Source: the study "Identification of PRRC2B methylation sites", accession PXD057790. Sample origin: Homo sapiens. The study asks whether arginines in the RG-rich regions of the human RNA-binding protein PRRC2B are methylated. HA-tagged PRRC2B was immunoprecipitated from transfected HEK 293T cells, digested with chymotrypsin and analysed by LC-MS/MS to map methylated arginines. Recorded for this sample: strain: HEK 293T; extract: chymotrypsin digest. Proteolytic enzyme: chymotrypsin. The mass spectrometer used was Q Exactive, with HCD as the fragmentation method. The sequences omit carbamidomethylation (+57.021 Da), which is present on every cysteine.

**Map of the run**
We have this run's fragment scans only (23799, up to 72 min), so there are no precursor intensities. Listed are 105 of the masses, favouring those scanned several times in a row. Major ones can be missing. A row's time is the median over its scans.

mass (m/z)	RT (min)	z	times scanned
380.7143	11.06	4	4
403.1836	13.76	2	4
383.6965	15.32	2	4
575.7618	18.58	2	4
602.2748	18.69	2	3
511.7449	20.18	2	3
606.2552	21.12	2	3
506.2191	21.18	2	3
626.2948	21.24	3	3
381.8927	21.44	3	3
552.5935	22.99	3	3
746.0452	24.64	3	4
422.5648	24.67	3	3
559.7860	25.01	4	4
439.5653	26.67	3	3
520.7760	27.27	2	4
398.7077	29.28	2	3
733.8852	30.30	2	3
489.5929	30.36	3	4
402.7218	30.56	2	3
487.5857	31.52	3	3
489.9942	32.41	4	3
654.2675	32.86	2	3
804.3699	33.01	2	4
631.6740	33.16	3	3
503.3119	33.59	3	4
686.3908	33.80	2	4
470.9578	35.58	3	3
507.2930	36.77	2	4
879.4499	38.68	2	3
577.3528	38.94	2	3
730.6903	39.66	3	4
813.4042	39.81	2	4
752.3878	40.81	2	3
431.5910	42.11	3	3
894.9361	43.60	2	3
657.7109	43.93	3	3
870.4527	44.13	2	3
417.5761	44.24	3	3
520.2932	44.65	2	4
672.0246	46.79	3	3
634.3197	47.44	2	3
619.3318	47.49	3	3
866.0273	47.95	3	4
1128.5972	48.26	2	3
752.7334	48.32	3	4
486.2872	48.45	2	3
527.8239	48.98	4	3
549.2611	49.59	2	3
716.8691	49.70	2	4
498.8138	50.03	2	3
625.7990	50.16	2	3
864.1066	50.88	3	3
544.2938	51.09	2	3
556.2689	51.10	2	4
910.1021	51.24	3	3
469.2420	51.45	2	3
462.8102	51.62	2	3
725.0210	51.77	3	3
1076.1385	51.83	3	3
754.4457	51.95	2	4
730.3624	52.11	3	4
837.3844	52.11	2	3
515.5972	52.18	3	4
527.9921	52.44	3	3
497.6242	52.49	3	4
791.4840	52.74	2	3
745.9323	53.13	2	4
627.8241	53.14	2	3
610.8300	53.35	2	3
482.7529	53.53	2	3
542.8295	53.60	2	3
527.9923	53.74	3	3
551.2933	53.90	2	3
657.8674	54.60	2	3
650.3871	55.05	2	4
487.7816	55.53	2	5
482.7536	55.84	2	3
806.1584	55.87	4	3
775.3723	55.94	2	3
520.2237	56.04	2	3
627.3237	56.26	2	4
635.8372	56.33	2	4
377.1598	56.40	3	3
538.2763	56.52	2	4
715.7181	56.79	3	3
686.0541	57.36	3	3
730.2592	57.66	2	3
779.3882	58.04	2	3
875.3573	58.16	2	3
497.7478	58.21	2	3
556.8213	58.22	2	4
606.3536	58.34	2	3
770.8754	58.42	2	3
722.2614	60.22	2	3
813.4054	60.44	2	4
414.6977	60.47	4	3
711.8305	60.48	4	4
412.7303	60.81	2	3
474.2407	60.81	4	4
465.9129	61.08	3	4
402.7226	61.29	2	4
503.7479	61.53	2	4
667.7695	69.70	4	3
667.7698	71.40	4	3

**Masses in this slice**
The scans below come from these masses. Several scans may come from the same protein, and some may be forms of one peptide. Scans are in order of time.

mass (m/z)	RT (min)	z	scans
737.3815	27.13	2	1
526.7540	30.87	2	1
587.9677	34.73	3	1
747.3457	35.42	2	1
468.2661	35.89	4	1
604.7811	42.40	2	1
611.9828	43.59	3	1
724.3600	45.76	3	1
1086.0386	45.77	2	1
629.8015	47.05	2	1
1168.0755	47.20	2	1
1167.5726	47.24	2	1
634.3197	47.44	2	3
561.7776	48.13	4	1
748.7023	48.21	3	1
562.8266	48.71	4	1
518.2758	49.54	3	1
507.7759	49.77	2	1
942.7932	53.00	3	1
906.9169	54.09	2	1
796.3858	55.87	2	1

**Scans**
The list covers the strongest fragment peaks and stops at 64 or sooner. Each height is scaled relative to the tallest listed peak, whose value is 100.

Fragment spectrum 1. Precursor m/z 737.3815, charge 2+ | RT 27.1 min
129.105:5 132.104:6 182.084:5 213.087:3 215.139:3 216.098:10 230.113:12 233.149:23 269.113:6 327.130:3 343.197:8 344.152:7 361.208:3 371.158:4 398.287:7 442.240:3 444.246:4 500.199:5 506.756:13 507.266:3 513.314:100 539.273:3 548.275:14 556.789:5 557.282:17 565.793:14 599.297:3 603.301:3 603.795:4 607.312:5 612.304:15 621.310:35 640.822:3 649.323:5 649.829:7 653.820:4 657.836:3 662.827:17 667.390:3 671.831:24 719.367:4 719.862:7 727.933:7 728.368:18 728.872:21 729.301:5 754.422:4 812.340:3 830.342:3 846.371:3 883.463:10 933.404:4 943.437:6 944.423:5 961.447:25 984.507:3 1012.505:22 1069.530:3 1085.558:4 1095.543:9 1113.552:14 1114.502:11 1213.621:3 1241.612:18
Matches:
#1 RKLDPGSEETQTL, probability 99%
Source protein: Elongation factor 1-gamma (EEF1G, P26641)
Peak identities: b4 (513.314) | b11 2+ (621.310) | y9 (961.447) | b12 2+ (671.831) | y2 (233.149) | b9 (1012.505) | p-NH3 2+ (728.872) | b11 (1241.612) | b10 2+ (557.282) | b12-H2O 2+ (662.827) | b11-H2O 2+ (612.304) | b10-H2O 2+ (548.275) | b10 (1113.552) | b9 2+ (506.756) | int(TQ) (230.113) | b8 (883.463) | b10-H2O (1095.543) | y3-H2O (343.197) | b3 (398.287) | y1 (132.104) | y9-H2O (943.437) | int(PGSEE) (500.199) | y9-NH3 (944.423) | b7 (754.422) | int(PGSE) (371.158) | y4-H2O (444.246) | a10 (1085.558) | b8 2+ (442.240) | a9 (984.507) | a11 (1213.621) | y2-H2O (215.139) | y3 (361.208) | int(DP) (213.087) | b6 (667.390)

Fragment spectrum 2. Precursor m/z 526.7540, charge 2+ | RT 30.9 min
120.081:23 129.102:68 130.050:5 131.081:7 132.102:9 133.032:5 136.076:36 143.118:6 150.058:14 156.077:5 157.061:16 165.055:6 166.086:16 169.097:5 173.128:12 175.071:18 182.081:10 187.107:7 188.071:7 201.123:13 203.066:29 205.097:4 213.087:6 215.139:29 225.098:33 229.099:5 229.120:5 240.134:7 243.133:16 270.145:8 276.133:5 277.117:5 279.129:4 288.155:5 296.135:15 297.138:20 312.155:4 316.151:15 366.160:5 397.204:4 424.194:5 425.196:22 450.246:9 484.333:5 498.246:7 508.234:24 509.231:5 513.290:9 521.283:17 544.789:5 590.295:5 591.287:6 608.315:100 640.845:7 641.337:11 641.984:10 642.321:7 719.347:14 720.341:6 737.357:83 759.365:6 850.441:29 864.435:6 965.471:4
Matches:
#1 SDLESARQF, probability 99%
Source protein: Multifunctional protein CAD (CAD, P27708)
Peak identities: y5 (608.315) | y6 (737.357) | b2 (203.066) | int(LE-CO) (215.139) | y7 (850.441) | imm F (120.081) | a2 (175.071) | y4 (521.283) | y1 (166.086) | int(LE) (243.133) | b3 (316.151) | y6-H2O (719.347) | int(DL-CO) (201.123) | y3 (450.246) | y5-NH3 (591.287) | b7 (759.365) | y2-NH3 (277.117) | int(DL) (229.120) | a3 (288.155) | y2-H2O (276.133) | y8 (965.471)

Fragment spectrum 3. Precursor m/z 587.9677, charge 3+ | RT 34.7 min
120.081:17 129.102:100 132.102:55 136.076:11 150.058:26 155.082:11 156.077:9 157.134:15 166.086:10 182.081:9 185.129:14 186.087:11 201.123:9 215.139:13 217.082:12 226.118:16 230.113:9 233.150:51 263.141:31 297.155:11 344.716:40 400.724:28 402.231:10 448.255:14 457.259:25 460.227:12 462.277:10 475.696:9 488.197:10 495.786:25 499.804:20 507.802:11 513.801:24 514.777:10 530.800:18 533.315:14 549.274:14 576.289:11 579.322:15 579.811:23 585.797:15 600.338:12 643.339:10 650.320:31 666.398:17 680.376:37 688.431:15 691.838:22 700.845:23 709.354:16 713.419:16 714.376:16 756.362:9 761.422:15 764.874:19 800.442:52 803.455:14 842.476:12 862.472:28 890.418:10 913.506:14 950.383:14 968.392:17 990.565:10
Matches:
#1 TWRKLDPGSEETQTL isolated at M+1, probability 90%
Source protein: Elongation factor 1-gamma (EEF1G, P26641)
Peak identities: y1 (132.102) | b6 (800.442) | y2 (233.150) | b11 2+ (650.320) | b6 2+ (400.724) | b12 2+ (700.845) | b12-H2O 2+ (691.838) | b13 2+ (764.874) | b10 2+ (585.797) | y2-H2O (215.139) | int(EETQ) (488.197) | b13-NH3 2+ (756.362)

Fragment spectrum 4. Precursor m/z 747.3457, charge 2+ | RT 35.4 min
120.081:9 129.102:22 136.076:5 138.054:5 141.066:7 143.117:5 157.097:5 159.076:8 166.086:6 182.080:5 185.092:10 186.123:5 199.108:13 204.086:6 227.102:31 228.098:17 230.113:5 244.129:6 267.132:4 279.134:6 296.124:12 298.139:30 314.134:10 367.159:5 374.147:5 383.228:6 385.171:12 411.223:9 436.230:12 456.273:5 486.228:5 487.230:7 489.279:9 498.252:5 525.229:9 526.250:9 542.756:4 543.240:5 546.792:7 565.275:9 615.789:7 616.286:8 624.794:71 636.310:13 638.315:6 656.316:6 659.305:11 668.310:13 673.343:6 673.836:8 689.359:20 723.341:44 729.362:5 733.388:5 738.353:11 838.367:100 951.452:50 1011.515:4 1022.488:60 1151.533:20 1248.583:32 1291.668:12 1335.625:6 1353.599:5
Matches:
#1 GTSPEAIDSAENRF, probability 99%
Source protein: Multifunctional protein CAD (CAD, P27708)
Peak identities: y7 (838.367) | y11 2+ (624.794) | y9 (1022.488) | y8 (951.452) | y6 (723.341) | y11 (1248.583) | int(PE) (227.102) | int(PEA) (298.139) | y10 (1151.533) | b3-H2O (228.098) | int(PE-CO) (199.108) | y12 2+ (668.310) | y5 (636.310) | y3 (436.230) | int(SPE-H2O) (296.124) | int(SPEA) (385.171) | y12-H2O 2+ (659.305) | int(SPE) (314.134) | int(SP) (185.092) | b6-H2O (525.229) | int(PEAI) (411.223) | y4 (565.275) | int(PEAID) (526.250) | imm F (120.081) | y11-NH3 2+ (616.286) | b2 (159.076) | y11-H2O 2+ (615.789) | b2-H2O (141.066) | y1 (166.086) | b7 (656.316) | y12 (1335.625) | b7-H2O (638.315) | b6 (543.240) | int(SP-CO) (157.097)

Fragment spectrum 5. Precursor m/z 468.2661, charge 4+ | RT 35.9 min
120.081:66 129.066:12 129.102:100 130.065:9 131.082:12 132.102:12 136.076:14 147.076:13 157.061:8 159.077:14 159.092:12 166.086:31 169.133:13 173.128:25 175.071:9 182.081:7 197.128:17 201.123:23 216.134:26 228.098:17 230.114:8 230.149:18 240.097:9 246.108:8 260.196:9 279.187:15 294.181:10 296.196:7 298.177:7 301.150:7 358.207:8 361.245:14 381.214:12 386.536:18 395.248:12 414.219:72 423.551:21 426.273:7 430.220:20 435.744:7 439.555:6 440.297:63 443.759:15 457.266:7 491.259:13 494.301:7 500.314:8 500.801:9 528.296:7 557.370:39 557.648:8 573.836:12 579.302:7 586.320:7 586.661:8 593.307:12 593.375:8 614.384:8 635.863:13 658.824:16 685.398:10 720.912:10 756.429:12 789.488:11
Matches:
#1 LSSAAAVSKEHPVVISKF, probability 99%
Source protein: Multifunctional protein CAD (CAD, P27708)
Peak identities: imm F (120.081) | y1 (166.086) | a2 (173.128) | b2 (201.123) | int(SSA-H2O) (228.098) | y11 2+ (635.863) | y14 2+ (756.429) | y3 (381.214) | y7 2+ (395.248) | y7 (789.488) | y13 2+ (720.912) | y2 (294.181) | y12 2+ (685.398) | int(SAA) (230.114) | int(SSA) (246.108) | int(SAAA) (301.150) | y4 (494.301) | y9 2+ (528.296) | y12 3+ (457.266) | int(PVV) (296.196) | y17 3+ (586.320)

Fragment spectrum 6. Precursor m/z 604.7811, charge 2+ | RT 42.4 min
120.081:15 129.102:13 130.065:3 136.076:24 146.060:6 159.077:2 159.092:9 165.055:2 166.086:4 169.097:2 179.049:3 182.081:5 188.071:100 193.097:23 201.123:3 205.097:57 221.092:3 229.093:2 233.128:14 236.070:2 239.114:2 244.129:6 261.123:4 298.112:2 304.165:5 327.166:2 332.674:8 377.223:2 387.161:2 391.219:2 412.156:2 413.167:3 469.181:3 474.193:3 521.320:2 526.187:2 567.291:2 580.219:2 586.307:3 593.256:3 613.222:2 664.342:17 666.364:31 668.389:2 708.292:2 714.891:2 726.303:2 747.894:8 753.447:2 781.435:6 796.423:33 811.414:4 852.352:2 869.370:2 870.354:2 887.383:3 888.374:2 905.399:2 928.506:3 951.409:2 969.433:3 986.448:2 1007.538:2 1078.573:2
Matches:
#1 GTNNSSSISGVW, probability 90%
Source protein: Elongation factor 1-gamma (EEF1G, P26641)
Peak identities: y1 (205.097) | imm W (159.092) | y2 (304.165) | b10-H2O (887.383) | b5 (474.193) | b11-H2O (986.448) | b2 (159.077) | b10-NH3 (888.374) | b10 (905.399) | b4 (387.161)

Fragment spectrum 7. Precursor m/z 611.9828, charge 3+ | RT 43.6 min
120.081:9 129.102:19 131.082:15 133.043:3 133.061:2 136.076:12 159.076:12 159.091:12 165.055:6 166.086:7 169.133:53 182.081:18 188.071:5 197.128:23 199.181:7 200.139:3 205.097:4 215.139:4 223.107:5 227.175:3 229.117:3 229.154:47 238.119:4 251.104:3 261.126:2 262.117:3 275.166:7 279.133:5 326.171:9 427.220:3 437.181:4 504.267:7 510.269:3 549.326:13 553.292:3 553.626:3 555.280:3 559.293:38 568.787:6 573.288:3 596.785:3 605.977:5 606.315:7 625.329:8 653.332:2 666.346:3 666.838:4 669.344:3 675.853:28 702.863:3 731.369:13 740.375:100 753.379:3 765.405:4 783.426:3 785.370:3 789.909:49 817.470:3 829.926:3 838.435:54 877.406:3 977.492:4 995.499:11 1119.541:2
Matches:
#1 GTPVETIELTEDRRAF, probability 99%
Source protein: Multifunctional protein CAD (CAD, P27708)
Peak identities: y12 2+ (740.375) | y14 2+ (838.435) | int(PV-CO) (169.133) | y13 2+ (789.909) | y14 3+ (559.293) | y11 2+ (675.853) | int(PV) (197.128) | a2 (131.082) | y4 (549.326) | y12-H2O 2+ (731.369) | b2 (159.076) | int(PVE) (326.171) | imm F (120.081) | y10 2+ (625.329) | p-H2O 3+ 13C (606.315) | y4 2+ (275.166) | y8 2+ (504.267) | y1 (166.086) | y9 2+ (568.787) | p-H2O 3+ (605.977) | int(TI) (215.139) | b3-H2O (238.119) | int(PVETIE) (669.344) | int(VE) (229.117) | y14-NH3 2+ (829.926) | int(TPVE) (427.220) | y9-NH3 (1119.541)

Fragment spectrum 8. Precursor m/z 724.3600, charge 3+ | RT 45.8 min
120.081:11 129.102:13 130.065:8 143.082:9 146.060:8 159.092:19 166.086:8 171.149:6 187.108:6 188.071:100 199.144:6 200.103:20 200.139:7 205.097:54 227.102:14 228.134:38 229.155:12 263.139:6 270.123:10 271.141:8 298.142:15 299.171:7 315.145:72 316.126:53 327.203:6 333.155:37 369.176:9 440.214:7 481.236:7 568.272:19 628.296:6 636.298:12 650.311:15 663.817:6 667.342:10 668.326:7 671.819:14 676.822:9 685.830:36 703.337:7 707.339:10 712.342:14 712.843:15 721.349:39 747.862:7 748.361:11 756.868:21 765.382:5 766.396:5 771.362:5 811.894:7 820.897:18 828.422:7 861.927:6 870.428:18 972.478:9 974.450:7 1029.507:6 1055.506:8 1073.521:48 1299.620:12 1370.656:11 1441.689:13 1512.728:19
Matches:
#1 VSNEELRGSTPEAAAQVVQW, probability 99%
Source protein: Elongation factor 1-gamma (EEF1G, P26641)
Peak identities: y2-H2O (315.145) | y1 (205.097) | y2-NH3 (316.126) | b10 (1073.521) | b14 2+ (721.349) | int(QV) (228.134) | y2 (333.155) | b13 2+ (685.830) | b15 2+ (756.868) | int(AQ) (200.103) | imm W (159.092) | b15 (1512.728) | int(PEAAAQ) (568.272) | b16 2+ (820.897) | b17 2+ (870.428) | b14-NH3 2+ (712.843) | b12 2+ (650.311) | int(PE) (227.102) | b14-H2O 2+ (712.342) | b14 (1441.689) | b12 (1299.620) | b13 (1370.656) | b15-NH3 2+ (748.361) | b9 (972.478) | int(AA) (143.082) | int(PEAA) (369.176) | b13-H2O 2+ (676.822) | int(AAQ) (271.141) | b10-H2O (1055.506) | int(AQV) (299.171) | b15-H2O 2+ (747.862) | b16-H2O 2+ (811.894) | int(PEAAA) (440.214) | int(QV-CO) (200.139) | b7 (828.422) | b2 (187.108) | int(QVV) (327.203) | int(VV) (199.144) | int(VV-CO) (171.149)

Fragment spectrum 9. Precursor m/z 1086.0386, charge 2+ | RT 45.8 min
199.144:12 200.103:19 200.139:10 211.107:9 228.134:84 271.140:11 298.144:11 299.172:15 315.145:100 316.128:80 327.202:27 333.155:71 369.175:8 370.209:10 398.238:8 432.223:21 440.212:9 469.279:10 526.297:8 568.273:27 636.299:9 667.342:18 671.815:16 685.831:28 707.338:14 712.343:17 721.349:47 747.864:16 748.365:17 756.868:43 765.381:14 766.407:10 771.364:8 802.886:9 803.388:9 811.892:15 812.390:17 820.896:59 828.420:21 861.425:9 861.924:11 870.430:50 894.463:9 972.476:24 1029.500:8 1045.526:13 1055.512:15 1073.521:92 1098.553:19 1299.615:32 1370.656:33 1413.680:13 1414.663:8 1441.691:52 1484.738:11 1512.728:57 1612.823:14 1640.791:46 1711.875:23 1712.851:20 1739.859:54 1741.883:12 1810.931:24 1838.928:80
The same neutral mass as scan 8, in a different charge state and at about the same time. Shared peaks include that scan's b13 2+, b14, b14 2+, b15, b15 2+, b16 2+, b17 2+ and y2.
Matches:
#1 VSNEELRGSTPEAAAQVVQW, probability 99%
Source protein: Elongation factor 1-gamma (EEF1G, P26641)
Peak identities: y2-H2O (315.145) | b10 (1073.521) | int(QV) (228.134) | b18 (1838.928) | y2-NH3 (316.128) | y2 (333.155) | b16 2+ (820.896) | b15 (1512.728) | b17 (1739.859) | b14 (1441.691) | b17 2+ (870.430) | b14 2+ (721.349) | b16 (1640.791) | b15 2+ (756.868) | b13 (1370.656) | b12 (1299.615) | b13 2+ (685.831) | int(PEAAAQ) (568.273) | int(QVV) (327.202) | a18 (1810.931) | b9 (972.476) | b7 (828.420) | y3 (432.223) | y10 (1098.553) | int(AQ) (200.103) | b14-H2O 2+ (712.343) | b15-H2O 2+ 13C (748.365) | b16-NH3 2+ (812.390) | b15-H2O 2+ (747.864) | int(AQV) (299.172) | b10-H2O (1055.512) | b16-H2O 2+ (811.892) | a10 (1045.526) | y16 (1741.883) | int(VV) (199.144) | a15 (1484.738) | int(AAQ) (271.140) | b17-NH3 2+ (861.924) | int(AAQV) (370.209) | int(QV-CO) (200.139) | int(PEAAA) (440.212) | b17-H2O 2+ (861.425) | int(AQVV) (398.238) | int(PEAA) (369.175)

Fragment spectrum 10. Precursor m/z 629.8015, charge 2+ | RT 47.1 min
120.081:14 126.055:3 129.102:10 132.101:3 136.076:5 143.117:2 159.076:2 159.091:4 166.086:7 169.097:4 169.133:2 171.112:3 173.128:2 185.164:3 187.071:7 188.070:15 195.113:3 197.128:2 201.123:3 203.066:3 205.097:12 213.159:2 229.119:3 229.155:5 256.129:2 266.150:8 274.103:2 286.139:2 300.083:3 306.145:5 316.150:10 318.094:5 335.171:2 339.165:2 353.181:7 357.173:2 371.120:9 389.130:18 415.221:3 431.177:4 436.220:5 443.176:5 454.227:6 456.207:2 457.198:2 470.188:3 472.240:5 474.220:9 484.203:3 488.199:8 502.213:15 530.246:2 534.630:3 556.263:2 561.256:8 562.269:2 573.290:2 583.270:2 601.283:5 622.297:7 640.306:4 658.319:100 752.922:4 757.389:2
Matches:
#1 ADSDIVPPASTW, probability 99%
Source protein: Elongation factor 1-gamma (EEF1G, P26641)
Peak identities: y6 (658.319) | b4 (389.130) | b5 (502.213) | y1 (205.097) | int(SDI) (316.150) | b4-H2O (371.120) | a5 (474.220) | int(PPA) (266.150) | int(PPAS) (353.181) | b2 (187.071) | int(PPAST) (454.227) | y2 (306.145) | b6 (601.283) | int(DSD) (318.094) | y6-H2O (640.306) | imm W (159.091) | int(DSDI) (431.177) | int(PA) (169.097) | b5-H2O (484.203) | int(DI-CO) (201.123) | int(DS) (203.066) | int(DI) (229.119) | int(IV-CO) (185.164) | int(DSD-H2O) (300.083) | int(SDIV) (415.221) | int(PP) (195.113) | y7 (757.389) | int(IV) (213.159) | int(VP-CO) (169.133) | int(VP) (197.128) | a6 (573.290) | b3 (274.103) | b6-H2O (583.270) | int(PAS) (256.129) | a2 (159.076)

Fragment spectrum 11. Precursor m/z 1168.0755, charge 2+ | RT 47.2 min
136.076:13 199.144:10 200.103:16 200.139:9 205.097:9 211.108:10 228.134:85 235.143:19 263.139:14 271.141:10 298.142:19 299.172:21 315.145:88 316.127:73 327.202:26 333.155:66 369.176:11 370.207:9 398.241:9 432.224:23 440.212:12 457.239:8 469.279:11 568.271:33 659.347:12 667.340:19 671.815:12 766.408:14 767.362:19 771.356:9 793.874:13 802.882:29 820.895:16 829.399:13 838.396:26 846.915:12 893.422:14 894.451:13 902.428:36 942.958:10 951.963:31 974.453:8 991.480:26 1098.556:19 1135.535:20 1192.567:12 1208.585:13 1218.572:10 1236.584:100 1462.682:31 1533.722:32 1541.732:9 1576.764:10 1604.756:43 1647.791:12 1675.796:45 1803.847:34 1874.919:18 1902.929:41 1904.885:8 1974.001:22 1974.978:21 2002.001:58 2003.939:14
Matches:
#1 YVSNEELRGSTPEAAAQVVQW isolated at M+1, probability 99%
Source protein: Elongation factor 1-gamma (EEF1G, P26641)
Peak identities: b11 (1236.584) | y2-H2O (315.145) | int(QV) (228.134) | y2-NH3 (316.127) | y2 (333.155) | b19 (2002.001) | b16 (1675.796) | b15 (1604.756) | b18 (1902.929) | b17 2+ (902.428) | b17 (1803.847) | b10 2+ (568.271) | b14 (1533.722) | b18 2+ (951.963) | b13 (1462.682) | b15 2+ (802.882) | int(QVV) (327.202) | b16 2+ (838.396) | b8 (991.480) | y3 (432.224) | a19 (1974.001) | int(AQV) (299.172) | b10 (1135.535) | y10 (1098.556) | a2 (235.143) | b14 2+ (767.362) | a18 (1874.919) | int(AQ) (200.103) | b2 (263.139) | b17-H2O 2+ (893.422) | imm Y (136.076) | b16-H2O 2+ (829.399) | b15-H2O 2+ (793.874) | a11 (1208.585) | a16 (1647.791) | int(PEAAA) (440.212) | y5 (659.347) | int(PEAA) (369.176) | b18-H2O 2+ (942.958) | int(VV) (199.144) | a15 (1576.764) | int(AAQ) (271.141) | b11-H2O (1218.572) | y1 (205.097) | int(AQVV) (398.241) | int(AAQV) (370.207) | int(QV-CO) (200.139) | b8-NH3 (974.453)

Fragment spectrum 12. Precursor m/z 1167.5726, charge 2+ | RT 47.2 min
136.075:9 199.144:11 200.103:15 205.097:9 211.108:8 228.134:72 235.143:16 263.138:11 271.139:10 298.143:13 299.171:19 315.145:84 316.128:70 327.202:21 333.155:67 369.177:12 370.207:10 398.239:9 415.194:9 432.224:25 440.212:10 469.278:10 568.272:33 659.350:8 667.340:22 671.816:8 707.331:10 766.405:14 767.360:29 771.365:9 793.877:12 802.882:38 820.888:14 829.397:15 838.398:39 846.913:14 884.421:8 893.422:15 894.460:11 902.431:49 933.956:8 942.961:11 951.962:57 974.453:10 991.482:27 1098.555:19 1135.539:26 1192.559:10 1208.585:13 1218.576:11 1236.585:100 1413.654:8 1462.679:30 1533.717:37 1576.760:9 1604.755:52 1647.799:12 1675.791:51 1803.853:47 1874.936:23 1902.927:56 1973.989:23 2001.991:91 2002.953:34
Against scan 9, the neutral mass is about 163.07 Da heavier. Recurring here: that scan's y2, y3 and y10. Shifted by that mass: scan 9's b7 to 991.482 (b8 here), b9 to 1135.539 (b10 here), b10 to 1236.585 (b11 here), b12 to 1462.679 (b13 here), b13 to 1533.717 (b14 here).
Matches:
#1 YVSNEELRGSTPEAAAQVVQW, probability 99%
Source protein: Elongation factor 1-gamma (EEF1G, P26641)
Peak identities: b11 (1236.585) | b19 (2001.991) | y2-H2O (315.145) | int(QV) (228.134) | y2-NH3 (316.128) | y2 (333.155) | b18 2+ (951.962) | b18 (1902.927) | b15 (1604.755) | b16 (1675.791) | b17 2+ (902.431) | b17 (1803.853) | b16 2+ (838.398) | b15 2+ (802.882) | b14 (1533.717) | b10 2+ (568.272) | b13 (1462.679) | b14 2+ (767.360) | b8 (991.482) | b10 (1135.539) | y3 (432.224) | a19 (1973.989) | int(QVV) (327.202) | y10 (1098.555) | int(AQV) (299.171) | a2 (235.143) | b17-H2O 2+ (893.422) | int(AQ) (200.103) | b16-H2O 2+ (829.397) | a11 (1208.585) | int(PEAA) (369.177) | b15-H2O 2+ (793.877) | a16 (1647.799) | b2 (263.138) | b18-H2O 2+ (942.961) | b11-H2O (1218.576) | int(VV) (199.144) | int(AAQV) (370.207) | int(PEAAA) (440.212) | b8-NH3 (974.453) | int(AAQ) (271.139) | a15 (1576.760) | imm Y (136.075) | int(AQVV) (398.239) | y3-NH3 (415.194) | y1 (205.097) | y5 (659.350)

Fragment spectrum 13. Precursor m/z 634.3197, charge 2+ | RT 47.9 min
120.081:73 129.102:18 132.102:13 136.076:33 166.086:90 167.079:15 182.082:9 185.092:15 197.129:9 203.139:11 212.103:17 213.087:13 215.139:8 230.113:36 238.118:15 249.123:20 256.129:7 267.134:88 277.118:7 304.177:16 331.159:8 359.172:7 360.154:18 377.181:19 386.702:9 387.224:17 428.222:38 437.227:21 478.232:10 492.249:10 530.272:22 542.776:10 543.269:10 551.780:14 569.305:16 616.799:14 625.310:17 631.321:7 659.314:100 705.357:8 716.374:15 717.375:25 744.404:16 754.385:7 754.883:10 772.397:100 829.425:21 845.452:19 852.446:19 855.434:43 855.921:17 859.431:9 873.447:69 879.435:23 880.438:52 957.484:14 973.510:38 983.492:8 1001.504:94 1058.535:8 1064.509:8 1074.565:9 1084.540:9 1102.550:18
Matches:
#1 RFPEELTQTF, probability 99%
Source protein: Elongation factor 1-gamma (EEF1G, P26641)
Peak identities: b6 (772.397) | b5 (659.314) | b8 (1001.504) | y1 (166.086) | y2 (267.134) | imm F (120.081) | b7 (873.447) | b7-H2O (855.434) | b7-H2O 2+ (428.222) | a8 (973.510) | int(TQ) (230.113) | b4 (530.272) | b7 2+ (437.227) | y2-H2O (249.123) | a7 (845.452) | y3-H2O (377.181) | b9 (1102.550) | p-H2O 2+ (625.310) | int(TQ-H2O) (212.103) | a6 (744.404) | b2 (304.177) | b9 2+ (551.780) | b9-NH3 2+ (543.269) | b8-H2O 2+ (492.249) | b9-H2O 2+ (542.776) | y4-H2O (478.232) | b9-H2O (1084.540) | int(LT-H2O) (197.129) | b6 2+ (386.702) | int(LT) (215.139) | int(TQT) (331.159) | b8-H2O (983.492) | b6-H2O (754.385) | a5 (631.321)

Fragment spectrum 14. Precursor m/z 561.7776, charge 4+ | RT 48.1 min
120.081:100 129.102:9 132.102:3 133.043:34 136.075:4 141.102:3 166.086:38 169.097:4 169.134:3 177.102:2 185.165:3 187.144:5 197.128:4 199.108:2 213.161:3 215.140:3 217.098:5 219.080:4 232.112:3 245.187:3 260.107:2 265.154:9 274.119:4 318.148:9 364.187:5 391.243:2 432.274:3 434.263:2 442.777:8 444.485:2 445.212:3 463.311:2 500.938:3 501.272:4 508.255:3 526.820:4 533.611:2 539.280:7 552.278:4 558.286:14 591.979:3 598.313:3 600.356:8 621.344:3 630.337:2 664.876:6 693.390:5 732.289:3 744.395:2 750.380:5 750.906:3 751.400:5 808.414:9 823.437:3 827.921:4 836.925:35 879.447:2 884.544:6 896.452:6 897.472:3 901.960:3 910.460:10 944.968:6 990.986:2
Matches:
#1 RKFPAGKVPAFEGDDGFCVF, probability 99%
Source protein: Elongation factor 1-gamma (EEF1G, P26641)
Peak identities: imm F (120.081) | y1 (166.086) | b16 2+ (836.925) | imm C(cam) (133.043) | b16 3+ (558.286) | b17 2+ (910.460) | b15 2+ (808.414) | y2 (265.154) | b8 2+ (442.777) | b5 (600.356) | b15 3+ (539.280) | b12 2+ (664.876) | b8 (884.544) | b14 2+ 13C (751.400) | b13 2+ (693.390) | b14 3+ 13C (501.272) | int(PA) (169.097) | b16-H2O 2+ (827.921) | b10 2+ (526.820) | int(VP) (197.128) | b14 3+ (500.938) | int(VP-CO) (169.134) | b14 2+ (750.906) | int(CV-CO) (232.112) | int(PA-CO) (141.102) | b3 (432.274) | b8-NH3 2+ (434.263) | int(CV) (260.107)

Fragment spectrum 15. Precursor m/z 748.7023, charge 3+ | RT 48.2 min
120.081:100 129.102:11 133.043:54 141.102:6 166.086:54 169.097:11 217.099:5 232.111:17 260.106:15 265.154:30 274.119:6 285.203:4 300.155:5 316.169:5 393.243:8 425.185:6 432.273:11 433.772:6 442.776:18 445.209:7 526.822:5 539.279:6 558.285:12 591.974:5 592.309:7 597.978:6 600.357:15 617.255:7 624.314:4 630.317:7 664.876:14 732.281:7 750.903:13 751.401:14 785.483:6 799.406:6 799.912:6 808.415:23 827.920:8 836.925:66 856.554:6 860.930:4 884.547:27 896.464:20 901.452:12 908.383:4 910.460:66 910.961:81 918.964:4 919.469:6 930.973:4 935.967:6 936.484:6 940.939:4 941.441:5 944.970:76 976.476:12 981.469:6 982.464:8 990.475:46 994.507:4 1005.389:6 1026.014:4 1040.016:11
The same neutral mass as scan 14, in a different charge state and at about the same time. Shared peaks include scan 14's b10 2+, b12 2+, b14 2+, b15 2+, b16 2+, b17 2+, y1 and y2.
Matches:
#1 RKFPAGKVPAFEGDDGFCVF, probability 99%
Source protein: Elongation factor 1-gamma (EEF1G, P26641)
Peak identities: imm F (120.081) | b17 2+ 13C (910.961) | b16 2+ (836.925) | b17 2+ (910.460) | imm C(cam) (133.043) | y1 (166.086) | b18 2+ (990.475) | y2 (265.154) | b8 (884.547) | b15 2+ (808.415) | b8 2+ (442.776) | int(CV-CO) (232.111) | b5 (600.357) | int(CV) (260.106) | b14 2+ 13C (751.401) | b12 2+ (664.876) | b14 2+ (750.903) | b17-H2O 2+ (901.452) | b19 2+ (1040.016) | b3 (432.273) | int(PA) (169.097) | b16-H2O 2+ (827.920) | b7 2+ (393.243) | int(PAFEGD) (617.255) | int(PAFE) (445.209) | int(PA-CO) (141.102) | b15-H2O 2+ 13C (799.912) | b18-H2O 2+ (981.469) | b8-H2O 2+ (433.772) | b15-H2O 2+ (799.406) | y3 (425.185) | a8 (856.554) | b7 (785.483) | b10 2+ (526.822) | b2 (285.203)

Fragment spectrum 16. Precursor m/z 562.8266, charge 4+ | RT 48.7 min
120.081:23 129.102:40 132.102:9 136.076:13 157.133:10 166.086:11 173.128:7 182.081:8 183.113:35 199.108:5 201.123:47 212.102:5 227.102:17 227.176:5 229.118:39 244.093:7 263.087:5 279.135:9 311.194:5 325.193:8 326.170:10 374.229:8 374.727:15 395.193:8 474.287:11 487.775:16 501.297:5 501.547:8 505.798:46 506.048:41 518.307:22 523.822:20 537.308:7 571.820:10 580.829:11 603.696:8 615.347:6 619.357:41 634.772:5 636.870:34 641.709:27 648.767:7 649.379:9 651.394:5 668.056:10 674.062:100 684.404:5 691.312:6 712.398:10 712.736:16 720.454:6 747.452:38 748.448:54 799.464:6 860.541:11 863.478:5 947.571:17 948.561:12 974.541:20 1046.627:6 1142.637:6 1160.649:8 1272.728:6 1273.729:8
Matches:
#1 LDPNARPLVPEVSIKTPRVF, probability 99%
Source protein: Multifunctional protein CAD (CAD, P27708)
Peak identities: y18 3+ (674.062) | a2 (201.123) | y18 4+ (505.798) | y5 (619.357) | y18 4+ 13C (506.048) | b2 (229.118) | y6 (747.452) | y11 2+ (636.870) | y17 3+ (641.709) | imm F (120.081) | y4 (518.307) | y9 2+ (523.822) | y8 (947.571) | int(PE) (227.102) | y19 3+ 13C (712.736) | y1 (166.086) | y8 2+ (474.287) | y7 (860.541) | b3 (326.170) | y19 3+ (712.398) | int(PNARPL) (649.379) | y11 13C (1273.729) | y6 2+ (374.229) | y16 3+ (603.696) | b10 2+ (537.308) | y9 (1046.627) | y11 (1272.728) | int(PN) (212.102) | int(TP) (199.108)

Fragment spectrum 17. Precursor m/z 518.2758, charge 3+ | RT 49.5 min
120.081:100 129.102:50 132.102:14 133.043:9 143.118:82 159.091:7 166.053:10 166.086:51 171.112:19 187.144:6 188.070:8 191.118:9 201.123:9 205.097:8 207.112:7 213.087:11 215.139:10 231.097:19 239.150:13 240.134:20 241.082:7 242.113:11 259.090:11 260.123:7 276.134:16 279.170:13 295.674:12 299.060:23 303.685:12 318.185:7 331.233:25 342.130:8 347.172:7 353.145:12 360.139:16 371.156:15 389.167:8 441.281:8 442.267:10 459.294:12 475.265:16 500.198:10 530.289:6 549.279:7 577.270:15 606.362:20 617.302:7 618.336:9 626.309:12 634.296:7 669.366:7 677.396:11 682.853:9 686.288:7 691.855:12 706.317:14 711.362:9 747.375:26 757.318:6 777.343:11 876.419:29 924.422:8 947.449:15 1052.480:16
Matches:
#1 GIGRSFEEAFQKAL, probability 99%
Source protein: Multifunctional protein CAD (CAD, P27708)
Peak identities: imm F (120.081) | a2 (143.118) | b8 (876.419) | b7 (747.375) | y3 (331.233) | y5 (606.362) | b2 (171.112) | int(EE-CO) (231.097) | int(AFQK) (475.265) | int(FQ) (276.134) | b9 (947.449) | y1 (132.102) | y5 2+ (303.685) | y4 (459.294) | y12 2+ (691.855) | y6 (677.396) | int(EE) (259.090) | y4-NH3 (442.267) | b13 2+ (711.362) | y12-H2O 2+ (682.853) | b6 (618.336) | y4-H2O (441.281) | int(EE-H2O) (241.082) | int(AFQ) (347.172)

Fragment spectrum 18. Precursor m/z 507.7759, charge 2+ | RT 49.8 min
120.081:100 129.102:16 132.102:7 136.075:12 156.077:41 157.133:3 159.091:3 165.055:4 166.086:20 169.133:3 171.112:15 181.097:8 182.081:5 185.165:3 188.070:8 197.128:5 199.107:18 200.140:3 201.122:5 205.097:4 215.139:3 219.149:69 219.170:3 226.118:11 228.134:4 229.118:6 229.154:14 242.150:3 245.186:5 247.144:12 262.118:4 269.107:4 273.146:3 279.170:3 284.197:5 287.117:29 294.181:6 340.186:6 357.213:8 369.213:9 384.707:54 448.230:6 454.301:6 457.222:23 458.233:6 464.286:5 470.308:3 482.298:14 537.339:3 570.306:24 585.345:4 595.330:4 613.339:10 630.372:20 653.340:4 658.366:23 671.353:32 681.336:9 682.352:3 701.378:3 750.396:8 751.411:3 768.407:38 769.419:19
Matches:
#1 VFPTLGIMH, probability 99%
Source protein: Elongation factor 1-gamma (EEF1G, P26641)
Peak identities: imm F (120.081) | a2 (219.149) | y7 2+ (384.707) | y1 (156.077) | y7 (768.407) | y6 (671.353) | y2 (287.117) | y5 (570.306) | y4 (457.222) | int(PT) (199.107) | int(LG) (171.112) | int(PTLGI) (482.298) | b2 (247.144) | int(PTLGIM) (613.339) | int(PTLG) (369.213) | int(PT-H2O) (181.097) | y7-H2O (750.396) | int(TL-H2O) (197.128) | int(LGI) (284.197) | y6-H2O (653.340) | y2-H2O (269.107) | int(TL) (215.139)

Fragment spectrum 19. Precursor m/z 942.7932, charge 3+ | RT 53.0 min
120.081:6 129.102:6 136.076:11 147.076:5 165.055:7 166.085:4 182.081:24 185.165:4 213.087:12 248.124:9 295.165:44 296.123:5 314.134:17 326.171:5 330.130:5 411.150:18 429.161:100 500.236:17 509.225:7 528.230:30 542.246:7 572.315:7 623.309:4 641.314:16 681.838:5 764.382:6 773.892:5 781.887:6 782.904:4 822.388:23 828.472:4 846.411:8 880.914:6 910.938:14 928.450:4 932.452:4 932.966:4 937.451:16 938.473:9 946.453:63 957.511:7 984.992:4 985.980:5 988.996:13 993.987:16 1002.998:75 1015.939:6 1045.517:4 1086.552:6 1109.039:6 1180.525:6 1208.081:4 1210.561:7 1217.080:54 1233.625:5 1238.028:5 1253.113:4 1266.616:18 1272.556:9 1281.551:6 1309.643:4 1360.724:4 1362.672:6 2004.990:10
Matches:
#1 VASRGTKQEEFESIEEALPDTDVLY, probability 99%
Source protein: Multifunctional protein CAD (CAD, P27708)
Peak identities: int(PDTD) (429.161) | b18 2+ (1002.998) | b17 2+ (946.453) | b22 2+ (1217.080) | y2 (295.165) | int(PDTDV) (528.230) | y1 (182.081) | y7 (822.388) | b23 2+ (1266.616) | int(PDT) (314.134) | b17-H2O 2+ (937.451) | int(PDTDVL) (641.314) | b18-H2O 2+ (993.987) | b16 2+ (910.938) | int(PD) (213.087) | imm Y (136.076) | b18 (2004.990) | b15 2+ (846.411) | b6 (572.315) | b9 (957.511) | b12 (1362.672) | imm F (120.081) | b10 (1086.552) | b20 2+ (1109.039) | b14 2+ (781.887) | b12 2+ (681.838) | int(PDT-H2O) (296.123) | b11 (1233.625) | int(LPD) (326.171) | int(EEA) (330.130) | b22-H2O 2+ (1208.081) | b8 (828.472)

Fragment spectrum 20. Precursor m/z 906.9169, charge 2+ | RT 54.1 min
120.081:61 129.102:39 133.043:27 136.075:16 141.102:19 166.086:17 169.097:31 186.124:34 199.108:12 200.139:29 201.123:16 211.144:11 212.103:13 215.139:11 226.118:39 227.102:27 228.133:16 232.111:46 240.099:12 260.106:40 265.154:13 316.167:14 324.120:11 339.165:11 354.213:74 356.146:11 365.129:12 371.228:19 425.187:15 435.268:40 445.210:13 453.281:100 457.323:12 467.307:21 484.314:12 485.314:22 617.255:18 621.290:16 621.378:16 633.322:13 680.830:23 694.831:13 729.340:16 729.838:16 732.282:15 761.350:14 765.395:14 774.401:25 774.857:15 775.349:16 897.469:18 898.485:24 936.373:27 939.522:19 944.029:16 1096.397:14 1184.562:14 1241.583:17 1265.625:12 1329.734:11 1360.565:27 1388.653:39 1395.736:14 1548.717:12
Against scan 14, the neutral mass is about 431.26 Da lighter. Shared peaks include scan 14's y1 and y2. Moved by the same mass, divided by the ion's charge: scan 14's b5 to 169.097 (b2 here), b8 to 453.281 (b5 here), b16 2+ to 621.290 (b13 2+ here), b17 2+ to 694.831 (b14 2+ here).
Matches:
#1 PAGKVPAFEGDDGFCVF, probability 99%
Source protein: Elongation factor 1-gamma (EEF1G, P26641)
Peak identities: b5 (453.281) | b4 (354.213) | imm F (120.081) | int(CV-CO) (232.111) | int(CV) (260.106) | b5-H2O (435.268) | b14 (1388.653) | b3 (226.118) | int(GK) (186.124) | b2 (169.097) | imm C(cam) (133.043) | y12 (1360.565) | a2 (141.102) | b9 (897.469) | int(PAFEGD) (617.255) | b13 (1241.583) | y1 (166.086) | b7 (621.378) | b13 2+ (621.290) | y3 (425.187) | b15 2+ (774.857) | b12 (1184.562) | int(PAF) (316.167) | y2 (265.154) | b14 2+ (694.831) | int(PAFE) (445.210) | int(GFC) (365.129)

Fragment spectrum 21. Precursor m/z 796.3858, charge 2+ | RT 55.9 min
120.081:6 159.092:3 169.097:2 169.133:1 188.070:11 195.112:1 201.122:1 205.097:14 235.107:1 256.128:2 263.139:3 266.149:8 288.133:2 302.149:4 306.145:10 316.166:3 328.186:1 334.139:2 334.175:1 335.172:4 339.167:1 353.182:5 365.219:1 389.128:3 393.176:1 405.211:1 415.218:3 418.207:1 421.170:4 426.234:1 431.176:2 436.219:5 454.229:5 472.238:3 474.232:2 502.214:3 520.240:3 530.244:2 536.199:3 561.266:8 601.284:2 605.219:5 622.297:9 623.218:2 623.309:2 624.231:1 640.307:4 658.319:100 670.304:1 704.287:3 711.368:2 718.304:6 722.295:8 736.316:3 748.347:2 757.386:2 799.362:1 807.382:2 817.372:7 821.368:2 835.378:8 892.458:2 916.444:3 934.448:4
Against scan 10, this peptide measures about 333.17 Da heavier. Recurring here: scan 10's y1, y2, y6 and y7. Moved by the same mass: scan 10's b2 to 520.240 (b5 here), b4 to 722.295 (b7 here), b5 to 835.378 (b8 here), b6 to 934.448 (b9 here).
Matches:
#1 VSFADSDIVPPASTW, probability 99%
Source protein: Elongation factor 1-gamma (EEF1G, P26641)
Peak identities: y6 (658.319) | y1 (205.097) | y2 (306.145) | b7 (722.295) | int(PPA) (266.149) | y5 (561.266) | b8 (835.378) | b8-H2O (817.372) | imm F (120.081) | int(PPAS) (353.182) | int(PPAST) (454.229) | y6-H2O (640.307) | int(SFAD) (421.170) | b9 (934.448) | int(SDIV) (415.218) | b3-H2O (316.166) | imm W (159.092) | b7-H2O (704.287) | int(ADSD) (389.128) | b5 (520.240) | b9-H2O (916.444) | y7 (757.386) | b2-H2O (169.097) | int(DSDI) (431.176) | y2-H2O (288.133) | int(FAD) (334.139) | a8 (807.382) | int(PAS) (256.128) | int(SF) (235.107) | int(PP) (195.112) | int(VPPA) (365.219) | b4 (405.211) | y3 (393.176) | int(DIV) (328.186) | b3 (334.175)

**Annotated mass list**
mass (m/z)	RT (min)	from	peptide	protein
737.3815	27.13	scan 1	RKLDPGSEETQTL	EEF1G
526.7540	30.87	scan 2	SDLESARQF	CAD
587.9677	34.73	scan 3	TWRKLDPGSEETQTL isolated at M+1	EEF1G
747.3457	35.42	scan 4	GTSPEAIDSAENRF	CAD
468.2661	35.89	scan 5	LSSAAAVSKEHPVVISKF	CAD
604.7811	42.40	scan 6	GTNNSSSISGVW	EEF1G
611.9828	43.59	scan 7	GTPVETIELTEDRRAF	CAD
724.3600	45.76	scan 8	VSNEELRGSTPEAAAQVVQW	EEF1G
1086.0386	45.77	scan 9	VSNEELRGSTPEAAAQVVQW	EEF1G
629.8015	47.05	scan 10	ADSDIVPPASTW	EEF1G
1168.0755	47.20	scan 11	YVSNEELRGSTPEAAAQVVQW isolated at M+1	EEF1G
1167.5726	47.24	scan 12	YVSNEELRGSTPEAAAQVVQW	EEF1G
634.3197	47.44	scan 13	RFPEELTQTF	EEF1G
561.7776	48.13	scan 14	RKFPAGKVPAFEGDDGFCVF	EEF1G
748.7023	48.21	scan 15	RKFPAGKVPAFEGDDGFCVF	EEF1G
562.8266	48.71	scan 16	LDPNARPLVPEVSIKTPRVF	CAD
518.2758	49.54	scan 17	GIGRSFEEAFQKAL	CAD
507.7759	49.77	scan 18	VFPTLGIMH	EEF1G
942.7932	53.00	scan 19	VASRGTKQEEFESIEEALPDTDVLY	CAD
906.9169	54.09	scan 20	PAGKVPAFEGDDGFCVF	EEF1G
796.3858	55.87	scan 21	VSFADSDIVPPASTW	EEF1G

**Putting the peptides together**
- Scans 1, 3, 6, 8, 9, 10, 11, 12, 13, 14, 15, 18, 20 and 21: 11 peptides of Elongation factor 1-gamma (EEF1G, P26641). These scans cover residues 51-70, 78-122, 327-336, 364-375 and 398-412 of its 437 residues.
- Scans 2, 4, 5, 7, 16, 17 and 19: 7 peptides of Multifunctional protein CAD (CAD, P27708). These scans cover residues 151-170, 503-518, 767-780, 1036-1049, 1069-1077, 1111-1128 and 2119-2143 of its 2225 residues.